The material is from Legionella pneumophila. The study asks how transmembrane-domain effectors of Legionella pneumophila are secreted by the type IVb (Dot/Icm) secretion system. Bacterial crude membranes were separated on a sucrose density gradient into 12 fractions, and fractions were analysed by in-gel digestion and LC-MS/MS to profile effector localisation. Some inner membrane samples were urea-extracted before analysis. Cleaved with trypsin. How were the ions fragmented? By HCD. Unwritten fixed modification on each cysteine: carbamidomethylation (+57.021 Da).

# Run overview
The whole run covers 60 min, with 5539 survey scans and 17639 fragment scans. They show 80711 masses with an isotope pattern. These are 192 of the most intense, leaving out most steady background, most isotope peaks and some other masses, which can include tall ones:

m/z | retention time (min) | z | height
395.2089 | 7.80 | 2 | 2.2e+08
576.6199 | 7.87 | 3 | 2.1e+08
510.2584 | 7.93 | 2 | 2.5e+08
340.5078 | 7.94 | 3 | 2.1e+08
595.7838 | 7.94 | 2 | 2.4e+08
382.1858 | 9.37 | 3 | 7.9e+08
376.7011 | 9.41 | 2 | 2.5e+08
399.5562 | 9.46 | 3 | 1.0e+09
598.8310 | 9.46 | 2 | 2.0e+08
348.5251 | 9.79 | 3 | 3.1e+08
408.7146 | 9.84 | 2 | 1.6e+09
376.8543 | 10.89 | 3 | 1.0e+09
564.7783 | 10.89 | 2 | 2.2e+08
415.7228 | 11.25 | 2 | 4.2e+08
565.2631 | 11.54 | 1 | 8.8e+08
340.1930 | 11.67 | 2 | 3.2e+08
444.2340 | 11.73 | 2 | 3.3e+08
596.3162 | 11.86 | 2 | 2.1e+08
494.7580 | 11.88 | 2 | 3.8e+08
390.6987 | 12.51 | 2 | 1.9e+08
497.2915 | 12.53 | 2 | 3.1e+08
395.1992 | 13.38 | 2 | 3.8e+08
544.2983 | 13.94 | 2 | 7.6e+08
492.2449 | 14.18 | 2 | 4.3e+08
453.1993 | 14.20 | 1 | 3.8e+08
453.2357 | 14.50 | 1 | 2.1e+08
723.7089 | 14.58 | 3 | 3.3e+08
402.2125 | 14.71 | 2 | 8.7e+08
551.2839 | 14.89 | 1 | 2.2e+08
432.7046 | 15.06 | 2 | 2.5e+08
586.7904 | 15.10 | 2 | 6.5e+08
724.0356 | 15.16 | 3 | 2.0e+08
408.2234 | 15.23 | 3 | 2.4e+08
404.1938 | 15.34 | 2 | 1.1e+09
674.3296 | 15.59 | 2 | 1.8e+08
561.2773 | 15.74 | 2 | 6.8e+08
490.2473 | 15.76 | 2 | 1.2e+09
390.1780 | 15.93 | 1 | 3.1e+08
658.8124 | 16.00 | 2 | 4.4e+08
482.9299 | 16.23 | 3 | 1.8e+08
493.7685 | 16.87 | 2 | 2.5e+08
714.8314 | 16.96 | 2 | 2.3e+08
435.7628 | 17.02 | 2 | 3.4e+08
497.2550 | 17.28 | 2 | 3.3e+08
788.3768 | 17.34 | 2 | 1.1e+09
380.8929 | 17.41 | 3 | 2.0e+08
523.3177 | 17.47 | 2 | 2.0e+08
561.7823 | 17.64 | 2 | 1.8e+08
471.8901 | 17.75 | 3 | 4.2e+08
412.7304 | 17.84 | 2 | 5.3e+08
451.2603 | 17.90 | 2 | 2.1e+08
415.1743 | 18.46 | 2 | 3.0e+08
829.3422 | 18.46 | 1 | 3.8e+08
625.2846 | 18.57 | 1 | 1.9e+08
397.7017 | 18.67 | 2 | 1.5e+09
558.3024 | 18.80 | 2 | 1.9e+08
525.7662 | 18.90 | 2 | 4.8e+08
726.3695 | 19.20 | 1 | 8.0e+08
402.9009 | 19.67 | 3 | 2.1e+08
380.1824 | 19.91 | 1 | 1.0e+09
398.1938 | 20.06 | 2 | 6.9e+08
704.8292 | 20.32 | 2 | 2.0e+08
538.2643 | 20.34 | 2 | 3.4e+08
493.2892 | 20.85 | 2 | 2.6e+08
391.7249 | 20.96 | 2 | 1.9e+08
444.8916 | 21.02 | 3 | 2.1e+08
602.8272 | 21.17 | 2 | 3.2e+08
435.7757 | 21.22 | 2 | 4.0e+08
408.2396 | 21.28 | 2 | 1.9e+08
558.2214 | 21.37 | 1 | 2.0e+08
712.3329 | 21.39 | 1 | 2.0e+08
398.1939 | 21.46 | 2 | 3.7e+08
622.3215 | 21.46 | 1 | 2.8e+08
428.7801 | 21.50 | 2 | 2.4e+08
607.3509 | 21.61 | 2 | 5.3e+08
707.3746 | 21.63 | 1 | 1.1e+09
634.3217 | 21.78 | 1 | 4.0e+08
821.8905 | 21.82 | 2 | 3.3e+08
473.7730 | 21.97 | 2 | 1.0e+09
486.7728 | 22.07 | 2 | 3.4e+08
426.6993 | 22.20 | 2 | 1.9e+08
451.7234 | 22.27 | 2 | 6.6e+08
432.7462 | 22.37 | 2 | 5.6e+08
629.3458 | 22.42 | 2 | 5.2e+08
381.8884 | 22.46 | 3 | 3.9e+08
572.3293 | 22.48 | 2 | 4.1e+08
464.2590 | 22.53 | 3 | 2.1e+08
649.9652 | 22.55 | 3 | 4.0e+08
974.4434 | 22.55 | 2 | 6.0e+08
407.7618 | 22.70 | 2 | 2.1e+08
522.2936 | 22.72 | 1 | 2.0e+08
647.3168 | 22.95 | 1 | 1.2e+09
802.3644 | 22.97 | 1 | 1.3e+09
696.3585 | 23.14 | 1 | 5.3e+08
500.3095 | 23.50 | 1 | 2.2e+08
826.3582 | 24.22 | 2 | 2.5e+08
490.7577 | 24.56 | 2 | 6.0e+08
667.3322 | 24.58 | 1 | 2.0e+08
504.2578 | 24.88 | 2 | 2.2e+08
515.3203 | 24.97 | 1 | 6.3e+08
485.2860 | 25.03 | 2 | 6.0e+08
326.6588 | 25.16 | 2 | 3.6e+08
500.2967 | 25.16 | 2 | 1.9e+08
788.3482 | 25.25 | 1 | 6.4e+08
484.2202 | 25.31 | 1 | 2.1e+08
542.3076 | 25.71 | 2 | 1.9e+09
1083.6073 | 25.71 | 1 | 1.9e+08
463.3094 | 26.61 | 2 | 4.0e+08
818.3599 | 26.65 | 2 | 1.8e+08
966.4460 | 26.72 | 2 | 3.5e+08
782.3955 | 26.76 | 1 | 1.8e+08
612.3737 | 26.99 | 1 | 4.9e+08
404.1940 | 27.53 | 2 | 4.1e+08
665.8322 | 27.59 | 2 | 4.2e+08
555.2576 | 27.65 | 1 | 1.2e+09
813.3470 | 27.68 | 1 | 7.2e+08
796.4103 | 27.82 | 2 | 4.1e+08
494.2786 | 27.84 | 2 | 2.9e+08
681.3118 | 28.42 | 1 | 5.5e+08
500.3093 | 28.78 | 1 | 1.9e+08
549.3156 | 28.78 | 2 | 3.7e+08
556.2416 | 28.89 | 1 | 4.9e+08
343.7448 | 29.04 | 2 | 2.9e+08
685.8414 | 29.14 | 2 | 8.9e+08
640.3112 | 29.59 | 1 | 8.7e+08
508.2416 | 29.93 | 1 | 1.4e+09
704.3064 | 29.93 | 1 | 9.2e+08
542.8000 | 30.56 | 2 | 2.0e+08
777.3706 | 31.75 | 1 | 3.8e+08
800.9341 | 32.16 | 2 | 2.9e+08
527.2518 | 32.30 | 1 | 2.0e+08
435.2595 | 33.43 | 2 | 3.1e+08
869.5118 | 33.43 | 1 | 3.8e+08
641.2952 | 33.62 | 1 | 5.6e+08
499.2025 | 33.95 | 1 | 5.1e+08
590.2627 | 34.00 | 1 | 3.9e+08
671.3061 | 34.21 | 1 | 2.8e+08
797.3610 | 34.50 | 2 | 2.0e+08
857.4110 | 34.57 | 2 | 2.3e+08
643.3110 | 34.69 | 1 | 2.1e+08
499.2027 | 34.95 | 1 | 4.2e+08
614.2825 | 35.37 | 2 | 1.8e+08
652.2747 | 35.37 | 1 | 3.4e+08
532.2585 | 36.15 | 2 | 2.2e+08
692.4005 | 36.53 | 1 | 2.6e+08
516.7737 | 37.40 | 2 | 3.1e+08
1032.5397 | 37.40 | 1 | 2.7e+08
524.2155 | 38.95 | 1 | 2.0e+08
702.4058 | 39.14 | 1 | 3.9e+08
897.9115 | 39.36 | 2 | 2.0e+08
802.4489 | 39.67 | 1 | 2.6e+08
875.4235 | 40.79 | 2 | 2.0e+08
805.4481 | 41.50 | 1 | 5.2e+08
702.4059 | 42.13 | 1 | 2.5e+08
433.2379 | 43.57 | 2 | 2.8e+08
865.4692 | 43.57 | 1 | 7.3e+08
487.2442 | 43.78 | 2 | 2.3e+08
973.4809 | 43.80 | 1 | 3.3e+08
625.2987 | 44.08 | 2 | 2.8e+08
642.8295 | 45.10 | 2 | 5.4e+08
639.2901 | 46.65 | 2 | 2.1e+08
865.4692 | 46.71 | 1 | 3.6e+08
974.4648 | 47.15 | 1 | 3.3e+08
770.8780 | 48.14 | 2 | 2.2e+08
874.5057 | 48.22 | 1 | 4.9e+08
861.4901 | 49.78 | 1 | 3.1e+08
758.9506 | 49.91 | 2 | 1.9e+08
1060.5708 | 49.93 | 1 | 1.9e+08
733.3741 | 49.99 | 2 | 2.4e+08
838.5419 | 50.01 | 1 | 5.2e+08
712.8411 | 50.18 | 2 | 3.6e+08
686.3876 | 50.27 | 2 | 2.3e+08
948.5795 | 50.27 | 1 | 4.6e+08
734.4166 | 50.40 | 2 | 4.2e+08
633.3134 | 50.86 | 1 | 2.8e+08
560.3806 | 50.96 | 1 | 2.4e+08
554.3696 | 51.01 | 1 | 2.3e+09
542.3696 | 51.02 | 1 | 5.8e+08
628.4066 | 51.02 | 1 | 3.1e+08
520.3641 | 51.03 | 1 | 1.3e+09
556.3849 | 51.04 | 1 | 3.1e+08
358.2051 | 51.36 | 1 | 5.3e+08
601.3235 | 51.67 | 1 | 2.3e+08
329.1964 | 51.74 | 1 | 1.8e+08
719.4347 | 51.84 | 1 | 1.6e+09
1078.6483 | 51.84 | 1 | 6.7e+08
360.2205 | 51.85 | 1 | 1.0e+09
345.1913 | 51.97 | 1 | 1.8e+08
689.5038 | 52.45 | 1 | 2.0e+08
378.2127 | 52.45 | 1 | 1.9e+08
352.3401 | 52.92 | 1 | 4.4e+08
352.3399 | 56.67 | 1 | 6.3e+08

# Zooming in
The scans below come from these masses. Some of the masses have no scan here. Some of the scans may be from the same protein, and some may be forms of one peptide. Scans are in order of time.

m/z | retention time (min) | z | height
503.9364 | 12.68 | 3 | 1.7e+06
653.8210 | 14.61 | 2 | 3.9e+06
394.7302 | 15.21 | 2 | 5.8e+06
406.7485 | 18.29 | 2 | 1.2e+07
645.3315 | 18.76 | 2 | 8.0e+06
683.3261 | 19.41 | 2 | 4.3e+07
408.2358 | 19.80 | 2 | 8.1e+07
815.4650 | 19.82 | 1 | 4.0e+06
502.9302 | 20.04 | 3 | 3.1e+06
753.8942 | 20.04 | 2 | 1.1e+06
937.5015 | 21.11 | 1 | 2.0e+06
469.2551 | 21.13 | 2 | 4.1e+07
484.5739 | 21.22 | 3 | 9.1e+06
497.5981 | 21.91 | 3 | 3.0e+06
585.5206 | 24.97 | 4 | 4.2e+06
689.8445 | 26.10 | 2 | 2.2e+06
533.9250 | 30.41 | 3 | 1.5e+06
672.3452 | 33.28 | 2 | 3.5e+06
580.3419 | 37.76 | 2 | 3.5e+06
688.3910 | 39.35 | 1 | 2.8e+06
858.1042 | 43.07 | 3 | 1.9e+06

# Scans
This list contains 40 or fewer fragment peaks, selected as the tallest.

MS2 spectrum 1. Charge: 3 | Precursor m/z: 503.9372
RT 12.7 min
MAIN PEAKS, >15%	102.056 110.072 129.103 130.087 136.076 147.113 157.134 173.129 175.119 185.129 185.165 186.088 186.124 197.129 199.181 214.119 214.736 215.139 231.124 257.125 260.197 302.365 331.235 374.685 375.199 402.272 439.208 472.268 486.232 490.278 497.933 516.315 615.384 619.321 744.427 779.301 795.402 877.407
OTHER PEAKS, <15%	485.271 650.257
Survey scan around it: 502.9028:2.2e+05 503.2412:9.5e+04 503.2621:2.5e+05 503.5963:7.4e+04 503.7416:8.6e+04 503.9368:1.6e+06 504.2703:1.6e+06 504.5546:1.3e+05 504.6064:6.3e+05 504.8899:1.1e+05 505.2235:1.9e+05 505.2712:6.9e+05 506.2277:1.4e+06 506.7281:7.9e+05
Match: EIKHEEEVNAALK (prob. 99%)
From: M20/M25/M40 family metallo-hydrolase (JBJ86_04230, A0AAN5PGI4)
Annotation: 129.103: y1-H2O, 147.113: y1, 130.087: y1-NH3, 516.315: y5, 102.056: a1, 157.134: int. AL-CO, 260.197: y2, 615.384: y6, 215.139: a2, 374.685: b6-H2O 2+, 497.933: precursor-H2O 3+, 402.272: y4, 185.129: int. AL, 744.427: y7, 877.407: b7-H2O, 110.072: immonium H, 186.124: int. VN-CO, 439.208: b7-H2O 2+, 257.125: int. NAA, 490.278: b4-H2O, 619.321: b5-H2O, 186.088: int. NA, 331.235: y3, 214.119: int. VN

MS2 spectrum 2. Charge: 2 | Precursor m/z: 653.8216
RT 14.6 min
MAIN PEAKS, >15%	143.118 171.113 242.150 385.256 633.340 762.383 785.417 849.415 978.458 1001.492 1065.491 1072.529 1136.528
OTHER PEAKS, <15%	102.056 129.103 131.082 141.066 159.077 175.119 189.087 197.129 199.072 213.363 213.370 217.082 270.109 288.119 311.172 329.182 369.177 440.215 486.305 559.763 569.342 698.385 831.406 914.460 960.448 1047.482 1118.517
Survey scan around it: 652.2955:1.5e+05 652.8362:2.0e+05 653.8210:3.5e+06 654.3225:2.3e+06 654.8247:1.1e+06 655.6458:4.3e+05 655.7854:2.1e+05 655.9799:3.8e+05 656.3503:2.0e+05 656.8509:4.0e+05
Match: AVASESQ(+0.98)M(+15.99)TPLR (prob. 99%)
From: Ancillary SecYEG translocon subunit (NCTC12000_01670, A0A378K431)
Annotation: 143.118: a2, 171.113: b2, 849.415: y7, 1136.528: y10, 1065.491: y9, 385.256: y3, 1072.529: y10-CH4SO, 242.150: b3, 978.458: y8, 785.417: y7-CH4SO, 1001.492: y9-CH4SO, 633.340: y5, 762.383: y6, 270.109: int. ASE-H2O, 486.305: y4, 159.077: int. AS, 175.119: y1, 217.082: int. SE, 914.460: y8-CH4SO, 1118.517: y10-H2O, 189.087: int. SE-CO, 102.056: immonium E, 131.082: int. AS-CO, 199.072: int. SE-H2O, 311.172: b4-H2O, 569.342: y5-CH4SO, 831.406: y7-H2O, 329.182: b4, 960.448: y8-H2O, 440.215: b5-H2O, 141.066: int. AS-H2O, 698.385: y6-CH4SO, 288.119: int. ASE, 559.763: y10-H2O 2+, 1047.482: y9-H2O

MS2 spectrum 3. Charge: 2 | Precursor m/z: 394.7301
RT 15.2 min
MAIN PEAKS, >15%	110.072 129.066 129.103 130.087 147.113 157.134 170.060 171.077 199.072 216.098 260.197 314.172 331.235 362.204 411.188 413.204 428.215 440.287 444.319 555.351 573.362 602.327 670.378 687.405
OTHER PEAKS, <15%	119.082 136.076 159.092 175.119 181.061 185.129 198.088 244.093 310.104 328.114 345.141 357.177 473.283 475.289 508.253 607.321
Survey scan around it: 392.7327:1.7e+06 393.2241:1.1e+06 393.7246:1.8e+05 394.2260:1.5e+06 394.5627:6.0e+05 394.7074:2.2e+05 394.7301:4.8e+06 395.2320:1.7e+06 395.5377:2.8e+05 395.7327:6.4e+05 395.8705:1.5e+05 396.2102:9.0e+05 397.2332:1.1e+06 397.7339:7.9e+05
Match: TNELAIK (prob. 99%)
From: Ancillary SecYEG translocon subunit (NCTC12000_01670, A0A378K431)
Annotation: 147.113: y1, 573.362: y5, 331.235: y3, 130.087: y1-NH3, 129.103: y1-H2O, 687.405: y6, 216.098: b2, 260.197: y2, 444.319: y4, 670.378: y6-NH3, 314.172: int. ELA, 157.134: int. LA-CO, 199.072: b2-NH3, 428.215: int. NELA, 555.351: y5-H2O, 328.114: b3-NH3, 198.088: b2-H2O, 357.177: int. NEL, 185.129: int. LA, 244.093: int. NE, 345.141: b3

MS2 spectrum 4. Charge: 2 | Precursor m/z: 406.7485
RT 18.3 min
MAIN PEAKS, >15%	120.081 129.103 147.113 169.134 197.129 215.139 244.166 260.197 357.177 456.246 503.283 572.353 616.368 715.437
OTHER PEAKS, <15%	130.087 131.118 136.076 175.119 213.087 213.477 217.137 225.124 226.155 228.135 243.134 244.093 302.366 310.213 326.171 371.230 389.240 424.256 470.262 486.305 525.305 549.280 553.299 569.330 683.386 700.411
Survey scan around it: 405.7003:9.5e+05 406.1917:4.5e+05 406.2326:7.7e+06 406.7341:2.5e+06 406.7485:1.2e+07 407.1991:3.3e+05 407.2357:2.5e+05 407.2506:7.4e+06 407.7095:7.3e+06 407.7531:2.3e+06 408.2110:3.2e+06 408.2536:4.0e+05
Match: PVINELK (prob. 99%)
From: Ancillary SecYEG translocon subunit (NCTC12000_01670, A0A378K431)
Annotation: 169.134: a2, 616.368: y5, 715.437: y6, 197.129: b2, 129.103: y1-H2O, 357.177: int. INE, 456.246: int. VINE, 147.113: y1, 260.197: y2, 215.139: int. EL-CO, 503.283: y4, 130.087: y1-NH3, 553.299: b5, 243.134: int. EL, 228.135: int. IN, 244.093: int. NE, 310.213: b3, 424.256: b4, 371.230: y3-H2O, 225.124: int. EL-H2O, 470.262: int. INEL, 389.240: y3, 525.305: a5

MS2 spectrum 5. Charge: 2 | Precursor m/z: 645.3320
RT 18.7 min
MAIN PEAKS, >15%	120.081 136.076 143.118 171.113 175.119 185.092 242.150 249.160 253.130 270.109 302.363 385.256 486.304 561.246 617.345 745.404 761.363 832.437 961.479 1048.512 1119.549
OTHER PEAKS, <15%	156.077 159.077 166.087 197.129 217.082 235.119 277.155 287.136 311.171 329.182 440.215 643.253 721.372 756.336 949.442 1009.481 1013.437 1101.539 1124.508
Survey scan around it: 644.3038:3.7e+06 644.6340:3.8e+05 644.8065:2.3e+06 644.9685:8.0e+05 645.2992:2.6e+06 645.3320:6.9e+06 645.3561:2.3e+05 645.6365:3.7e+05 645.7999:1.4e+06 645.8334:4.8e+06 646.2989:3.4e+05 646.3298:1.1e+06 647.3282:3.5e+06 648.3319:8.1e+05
Against scan 2, the neutral mass is about 16.98 Da lighter. Shared peaks include scan 2's b2, b3, b4, y1, y3 and y4. Moved by the same mass: scan 2's y6 to 745.404, y7 to 832.437, y8 to 961.479, y9 to 1048.512, y10 to 1119.549.
Match: AVASESQMTPLR (prob. 99%)
From: Ancillary SecYEG translocon subunit (NCTC12000_01670, A0A378K431)
Annotation: 143.118: a2, 171.113: b2, 1119.549: y10, 832.437: y7, 385.256: y3, 1048.512: y9, 617.345: y5, 486.304: y4, 961.479: y8, 745.404: y6, 242.150: b3, 175.119: y1, 217.082: int. SE, 159.077: int. AS, 329.182: b4, 311.171: b4-H2O, 440.215: b5-H2O, 1101.539: y10-H2O

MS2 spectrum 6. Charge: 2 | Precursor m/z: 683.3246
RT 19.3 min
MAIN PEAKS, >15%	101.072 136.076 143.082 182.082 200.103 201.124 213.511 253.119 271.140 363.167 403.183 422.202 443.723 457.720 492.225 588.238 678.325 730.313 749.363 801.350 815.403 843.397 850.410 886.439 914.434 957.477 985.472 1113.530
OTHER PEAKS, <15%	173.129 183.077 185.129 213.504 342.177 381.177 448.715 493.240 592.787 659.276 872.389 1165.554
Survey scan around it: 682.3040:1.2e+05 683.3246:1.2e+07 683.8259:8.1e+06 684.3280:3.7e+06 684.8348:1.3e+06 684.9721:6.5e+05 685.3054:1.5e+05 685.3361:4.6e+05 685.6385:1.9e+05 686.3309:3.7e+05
Match: no confident match

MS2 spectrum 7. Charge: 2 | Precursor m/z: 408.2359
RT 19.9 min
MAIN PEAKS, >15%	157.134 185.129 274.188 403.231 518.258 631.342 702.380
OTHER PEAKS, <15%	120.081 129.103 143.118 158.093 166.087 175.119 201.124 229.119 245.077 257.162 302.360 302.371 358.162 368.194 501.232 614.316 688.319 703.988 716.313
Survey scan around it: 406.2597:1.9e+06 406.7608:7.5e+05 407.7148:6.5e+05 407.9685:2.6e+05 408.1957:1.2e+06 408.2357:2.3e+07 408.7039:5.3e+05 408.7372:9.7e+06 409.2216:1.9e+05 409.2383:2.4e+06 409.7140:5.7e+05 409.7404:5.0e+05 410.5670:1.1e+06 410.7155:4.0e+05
Match: LAIDEVR (prob. 99%)
From: Ancillary SecYEG translocon subunit (NCTC12000_01670, A0A378K431)
Annotation: 631.342: y5, 157.134: a2, 702.380: y6, 518.258: y4, 185.129: b2, 274.188: y2, 403.231: y3, 175.119: y1, 229.119: int. ID, 257.162: y2-NH3, 358.162: int. IDE, 245.077: int. DE, 158.093: y1-NH3, 201.124: int. ID-CO, 501.232: y4-NH3, 614.316: y5-NH3

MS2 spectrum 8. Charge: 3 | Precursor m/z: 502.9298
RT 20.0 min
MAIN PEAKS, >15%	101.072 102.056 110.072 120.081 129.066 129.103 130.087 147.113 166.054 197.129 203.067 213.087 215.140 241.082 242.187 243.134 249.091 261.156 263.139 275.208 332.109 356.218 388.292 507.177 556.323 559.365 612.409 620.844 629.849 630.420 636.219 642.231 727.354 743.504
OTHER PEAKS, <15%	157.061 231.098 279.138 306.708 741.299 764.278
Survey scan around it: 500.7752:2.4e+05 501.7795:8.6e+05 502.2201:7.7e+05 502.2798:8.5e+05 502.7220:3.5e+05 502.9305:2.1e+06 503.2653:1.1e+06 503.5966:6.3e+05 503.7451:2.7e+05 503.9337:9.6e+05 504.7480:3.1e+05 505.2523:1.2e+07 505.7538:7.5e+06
Match: M(+15.99)TEEEQLEIIKK (prob. 99%)
From: Ancillary SecYEG translocon subunit (NCTC12000_01670, A0A378K431)
Annotation: 129.103: y1-H2O, 630.420: y5, 102.056: immonium E, 275.208: y2, 147.113: y1, 743.504: y6, 388.292: y3, 101.072: immonium Q, 249.091: b2, 130.087: y1-NH3, 620.844: y10-H2O 2+, 556.323: y9-H2O 2+, 612.409: y5-H2O, 356.218: int. LEI, 507.177: b4, 636.219: b5, 629.849: y10 2+, 764.278: b6, 306.708: y5-H2O 2+

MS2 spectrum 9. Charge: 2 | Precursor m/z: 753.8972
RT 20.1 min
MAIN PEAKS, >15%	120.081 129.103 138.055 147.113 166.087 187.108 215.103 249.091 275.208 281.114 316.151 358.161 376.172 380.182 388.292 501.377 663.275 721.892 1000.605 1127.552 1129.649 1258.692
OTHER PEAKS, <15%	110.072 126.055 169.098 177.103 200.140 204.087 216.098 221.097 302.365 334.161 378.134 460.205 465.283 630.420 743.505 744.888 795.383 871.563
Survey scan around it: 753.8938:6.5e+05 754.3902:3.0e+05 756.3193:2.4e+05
The same neutral mass as scan 8, in a different charge state and at about the same time. Shared peaks include scan 8's b2, y1, y2, y3, y5 and y6.
Match: M(+15.99)TEEEQLEIIKK (prob. 90%)
From: Ancillary SecYEG translocon subunit (NCTC12000_01670, A0A378K431)
Annotation: 129.103: y1-H2O, 249.091: b2, 275.208: y2, 1258.692: y10, 1129.649: y9, 1000.605: y8, 147.113: y1, 721.892: precursor-CH4SO 2+, 388.292: y3, 501.377: y4, 871.563: y7, 744.888: precursor-H2O 2+, 221.097: a2, 378.134: b3, 630.420: y5, 743.505: y6

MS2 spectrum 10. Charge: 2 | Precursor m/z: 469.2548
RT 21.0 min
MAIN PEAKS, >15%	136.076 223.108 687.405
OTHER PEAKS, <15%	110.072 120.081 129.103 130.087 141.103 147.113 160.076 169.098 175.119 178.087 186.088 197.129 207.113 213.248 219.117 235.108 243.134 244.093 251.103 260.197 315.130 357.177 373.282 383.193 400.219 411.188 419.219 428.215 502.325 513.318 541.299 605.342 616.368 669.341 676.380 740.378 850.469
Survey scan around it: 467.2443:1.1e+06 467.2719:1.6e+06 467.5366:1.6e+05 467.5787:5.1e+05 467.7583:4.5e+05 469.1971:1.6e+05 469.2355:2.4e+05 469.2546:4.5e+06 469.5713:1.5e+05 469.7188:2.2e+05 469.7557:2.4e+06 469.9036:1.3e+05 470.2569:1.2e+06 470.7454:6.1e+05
Match: SYANELIK (prob. 99%)
From: Ancillary SecYEG translocon subunit (NCTC12000_01670, A0A378K431)
Annotation: 223.108: a2, 687.405: y6, 136.076: immonium Y, 428.215: int. ANEL, 315.130: int. ANE, 251.103: b2, 616.368: y5, 147.113: y1, 260.197: y2, 129.103: y1-H2O, 357.177: int. NEL, 186.088: int. AN, 130.087: y1-NH3, 373.282: y3, 502.325: y4, 244.093: int. NE, 850.469: y7, 207.113: int. YA-CO, 235.108: int. YA, 243.134: int. EL

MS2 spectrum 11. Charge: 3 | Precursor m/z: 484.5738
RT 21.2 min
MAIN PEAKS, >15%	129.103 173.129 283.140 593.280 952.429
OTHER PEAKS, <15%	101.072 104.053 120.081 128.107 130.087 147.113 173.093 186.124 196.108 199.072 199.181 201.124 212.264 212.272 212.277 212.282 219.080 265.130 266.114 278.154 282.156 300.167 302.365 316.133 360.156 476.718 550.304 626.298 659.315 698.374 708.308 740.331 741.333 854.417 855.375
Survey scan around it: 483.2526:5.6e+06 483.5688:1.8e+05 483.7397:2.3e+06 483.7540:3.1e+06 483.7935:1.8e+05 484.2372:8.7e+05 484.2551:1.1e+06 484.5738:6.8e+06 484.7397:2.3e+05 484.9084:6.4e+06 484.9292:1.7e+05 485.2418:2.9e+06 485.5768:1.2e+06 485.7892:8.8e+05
Match: TVNGKPFDPSMMK (prob. 99%)
From: DUF945 domain-containing protein (JBJ86_08235, A0AAN5T1A0)
Annotation: 173.129: a2, 129.103: y1-H2O, 952.429: y8, 593.280: y5, 201.124: b2, 186.124: int. GK, 120.081: immonium F, 147.113: y1, 360.156: int. PFD, 278.154: y2, 104.053: immonium M, 316.133: int. PSM, 130.087: y1-NH3, 708.308: y6, 300.167: int. NGK, 855.375: y7, 219.080: int. SM, 476.718: y8 2+, 626.298: y11 2+

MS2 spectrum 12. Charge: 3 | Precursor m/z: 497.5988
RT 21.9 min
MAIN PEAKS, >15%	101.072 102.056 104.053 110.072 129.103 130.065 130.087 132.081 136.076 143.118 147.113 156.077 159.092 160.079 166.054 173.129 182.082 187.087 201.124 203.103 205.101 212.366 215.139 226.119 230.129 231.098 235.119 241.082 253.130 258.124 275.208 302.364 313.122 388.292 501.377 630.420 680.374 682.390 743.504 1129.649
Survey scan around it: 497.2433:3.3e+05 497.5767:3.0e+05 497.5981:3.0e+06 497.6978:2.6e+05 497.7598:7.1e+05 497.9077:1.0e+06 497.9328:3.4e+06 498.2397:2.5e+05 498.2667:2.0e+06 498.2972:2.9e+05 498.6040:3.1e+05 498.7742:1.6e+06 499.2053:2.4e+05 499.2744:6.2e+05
Compared with scan 8, the neutral mass is about 15.99 Da lighter. The peaks in common include scan 8's y1, y2, y3, y5 and y6.
Match: MTEEEQLEIIKK (prob. 99%)
From: Ancillary SecYEG translocon subunit (NCTC12000_01670, A0A378K431)
Annotation: 104.053: immonium M, 129.103: y1-H2O, 630.420: y5, 275.208: y2, 147.113: y1, 501.377: y4, 205.101: a2, 102.056: immonium E, 743.504: y6, 388.292: y3, 680.374: y11 2+, 1129.649: y9, 130.087: y1-NH3, 101.072: immonium Q

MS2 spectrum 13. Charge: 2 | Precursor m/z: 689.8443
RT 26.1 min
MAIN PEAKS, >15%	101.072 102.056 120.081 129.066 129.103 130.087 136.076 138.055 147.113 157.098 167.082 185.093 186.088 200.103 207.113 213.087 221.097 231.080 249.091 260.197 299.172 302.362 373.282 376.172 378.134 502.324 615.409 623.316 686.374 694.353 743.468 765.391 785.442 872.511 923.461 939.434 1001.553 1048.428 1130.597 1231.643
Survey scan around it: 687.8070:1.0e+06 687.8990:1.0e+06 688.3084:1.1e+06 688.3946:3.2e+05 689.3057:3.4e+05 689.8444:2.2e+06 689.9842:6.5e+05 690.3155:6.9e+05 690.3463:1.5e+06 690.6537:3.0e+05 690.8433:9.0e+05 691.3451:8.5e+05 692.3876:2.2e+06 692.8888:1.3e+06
Relative to scan 8, this peptide measures about 128.09 Da lighter. Shared peaks include that scan's b2 and y1. Moved by the same mass: scan 8's y3 to 260.197 (y2 here), y5 to 502.324 (y4 here), y6 to 615.409 (y5 here).
Match: M(+15.99)TEEEQLEIIK (prob. 99%)
From: Ancillary SecYEG translocon subunit (NCTC12000_01670, A0A378K431)
Annotation: 249.091: b2, 147.113: y1, 1001.553: y8, 1130.597: y9, 129.103: y1-H2O, 872.511: y7, 260.197: y2, 502.324: y4, 615.409: y5, 373.282: y3, 221.097: a2, 185.093: b2-CH4SO, 743.468: y6, 130.087: y1-NH3, 378.134: b3, 102.056: immonium E, 101.072: immonium Q, 1231.643: y10, 231.080: b2-H2O

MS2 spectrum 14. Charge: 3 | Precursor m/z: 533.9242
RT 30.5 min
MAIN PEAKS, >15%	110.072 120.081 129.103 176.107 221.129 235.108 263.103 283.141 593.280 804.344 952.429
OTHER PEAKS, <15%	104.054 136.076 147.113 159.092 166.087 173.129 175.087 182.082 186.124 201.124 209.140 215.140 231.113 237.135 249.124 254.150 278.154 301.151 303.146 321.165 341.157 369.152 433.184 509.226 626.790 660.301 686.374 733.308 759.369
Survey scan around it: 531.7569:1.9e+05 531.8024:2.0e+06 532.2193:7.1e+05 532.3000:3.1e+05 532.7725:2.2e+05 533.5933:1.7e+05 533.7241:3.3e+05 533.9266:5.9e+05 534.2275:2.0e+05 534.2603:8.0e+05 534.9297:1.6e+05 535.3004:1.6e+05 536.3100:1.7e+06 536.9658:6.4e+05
Relative to scan 11, the neutral mass is about 148.05 Da heavier. Recurring here: scan 11's y1, y2, y5 and y8.
Match: FTVN(+0.98)GKPFDPSMMK (prob. 85%)
From: DUF945 domain-containing protein (JBJ86_08235, A0AAN5T1A0)
Annotation: 120.081: immonium F, 235.108: int. FD-CO, 129.103: y1-H2O, 593.280: y5, 952.429: y8, 221.129: a2, 263.103: int. FD, 249.124: b2, 173.129: int. TV-CO, 231.113: b2-H2O, 626.790: y11 2+, 147.113: y1, 104.054: immonium M, 201.124: int. TV, 301.151: int. N(+0.98)GK, 186.124: int. GK, 278.154: y2

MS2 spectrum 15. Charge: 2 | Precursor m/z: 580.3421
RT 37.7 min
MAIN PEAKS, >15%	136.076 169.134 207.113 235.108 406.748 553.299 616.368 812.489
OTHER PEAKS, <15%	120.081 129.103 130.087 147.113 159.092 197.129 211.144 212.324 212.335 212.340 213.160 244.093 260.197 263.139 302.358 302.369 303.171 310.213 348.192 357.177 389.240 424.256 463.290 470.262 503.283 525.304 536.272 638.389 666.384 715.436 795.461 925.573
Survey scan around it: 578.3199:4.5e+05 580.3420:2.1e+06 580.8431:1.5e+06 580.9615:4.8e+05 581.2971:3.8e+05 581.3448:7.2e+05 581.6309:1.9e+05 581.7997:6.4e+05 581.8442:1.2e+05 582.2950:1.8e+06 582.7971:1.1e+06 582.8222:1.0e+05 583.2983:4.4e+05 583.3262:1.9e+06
Against scan 4, the neutral mass is about 347.19 Da heavier. Shared peaks include scan 4's y1, y2, y3, y4, y5 and y6.
Match: AYLPVINELK (prob. 99%)
From: Ancillary SecYEG translocon subunit (NCTC12000_01670, A0A378K431)
Annotation: 812.489: y7, 235.108: b2, 207.113: a2, 406.748: y7 2+, 136.076: immonium Y, 616.368: y5, 169.134: int. PV-CO, 553.299: int. PVINE, 197.129: int. PV, 715.436: y6, 503.283: y4, 925.573: y8, 666.384: int. PVINEL, 357.177: int. INE, 260.197: y2, 310.213: int. LPV, 348.192: b3, 129.103: y1-H2O, 147.113: y1, 424.256: int. PVIN, 463.290: y8 2+, 244.093: int. NE, 795.461: y7-NH3, 213.160: int. VI, 470.262: int. INEL, 130.087: y1-NH3, 389.240: y3, 211.144: int. LP

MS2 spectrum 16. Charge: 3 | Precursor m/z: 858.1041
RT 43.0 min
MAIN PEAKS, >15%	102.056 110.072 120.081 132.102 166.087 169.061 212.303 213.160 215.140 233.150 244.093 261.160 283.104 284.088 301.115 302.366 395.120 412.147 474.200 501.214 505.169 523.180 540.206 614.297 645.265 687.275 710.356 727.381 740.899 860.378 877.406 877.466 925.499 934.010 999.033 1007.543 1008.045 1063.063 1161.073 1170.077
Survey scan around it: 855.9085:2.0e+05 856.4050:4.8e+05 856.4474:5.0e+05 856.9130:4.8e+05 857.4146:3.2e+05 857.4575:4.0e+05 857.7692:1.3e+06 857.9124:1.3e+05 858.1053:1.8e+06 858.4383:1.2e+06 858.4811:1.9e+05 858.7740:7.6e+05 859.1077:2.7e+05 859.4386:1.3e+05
Match: not identified

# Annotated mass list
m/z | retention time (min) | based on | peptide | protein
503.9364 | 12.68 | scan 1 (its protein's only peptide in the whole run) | EIKHEEEVNAALK | M20/M25/M40 family metallo-hydrolase (A0AAN5PGI4) (rests on one peptide)
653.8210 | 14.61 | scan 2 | AVASESQ(+0.98)M(+15.99)TPLR | Ancillary SecYEG translocon subunit (A0A378K431)
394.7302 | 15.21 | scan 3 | TNELAIK | Ancillary SecYEG translocon subunit (A0A378K431)
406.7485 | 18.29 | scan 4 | PVINELK | Ancillary SecYEG translocon subunit (A0A378K431)
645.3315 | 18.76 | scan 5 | AVASESQMTPLR | Ancillary SecYEG translocon subunit (A0A378K431)
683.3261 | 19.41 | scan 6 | unlabelled | -
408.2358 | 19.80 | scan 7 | LAIDEVR | Ancillary SecYEG translocon subunit (A0A378K431)
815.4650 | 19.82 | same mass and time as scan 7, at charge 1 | LAIDEVR | Ancillary SecYEG translocon subunit (A0A378K431)
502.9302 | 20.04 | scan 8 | M(+15.99)TEEEQLEIIKK | Ancillary SecYEG translocon subunit (A0A378K431)
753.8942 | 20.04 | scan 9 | M(+15.99)TEEEQLEIIKK | Ancillary SecYEG translocon subunit (A0A378K431)
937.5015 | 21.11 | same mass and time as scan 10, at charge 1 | SYANELIK | Ancillary SecYEG translocon subunit (A0A378K431)
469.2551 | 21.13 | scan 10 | SYANELIK | Ancillary SecYEG translocon subunit (A0A378K431)
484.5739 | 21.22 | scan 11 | TVNGKPFDPSMMK | DUF945 domain-containing protein (A0AAN5T1A0)
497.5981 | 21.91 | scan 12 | MTEEEQLEIIKK | Ancillary SecYEG translocon subunit (A0A378K431)
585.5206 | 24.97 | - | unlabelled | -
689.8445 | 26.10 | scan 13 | M(+15.99)TEEEQLEIIK | Ancillary SecYEG translocon subunit (A0A378K431)
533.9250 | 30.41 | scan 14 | FTVN(+0.98)GKPFDPSMMK | DUF945 domain-containing protein (A0AAN5T1A0)
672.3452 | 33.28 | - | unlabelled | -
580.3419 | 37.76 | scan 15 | AYLPVINELK | Ancillary SecYEG translocon subunit (A0A378K431)
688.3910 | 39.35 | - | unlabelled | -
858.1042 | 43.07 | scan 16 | unlabelled | -

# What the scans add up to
- Scans 2, 3, 4, 5, 7, 8, 9, 10, 12, 13 and 15: 8 peptides of Ancillary SecYEG translocon subunit (NCTC12000_01670, A0A378K431). These scans cover residues 5-16, 74-81, 115-126, 157-166, 185-191 and 204-210 of its 224 residues.
- Scans 11 and 14: 2 peptides of DUF945 domain-containing protein (JBJ86_08235, A0AAN5T1A0). These scans cover residues 479-492 of its 494 residues.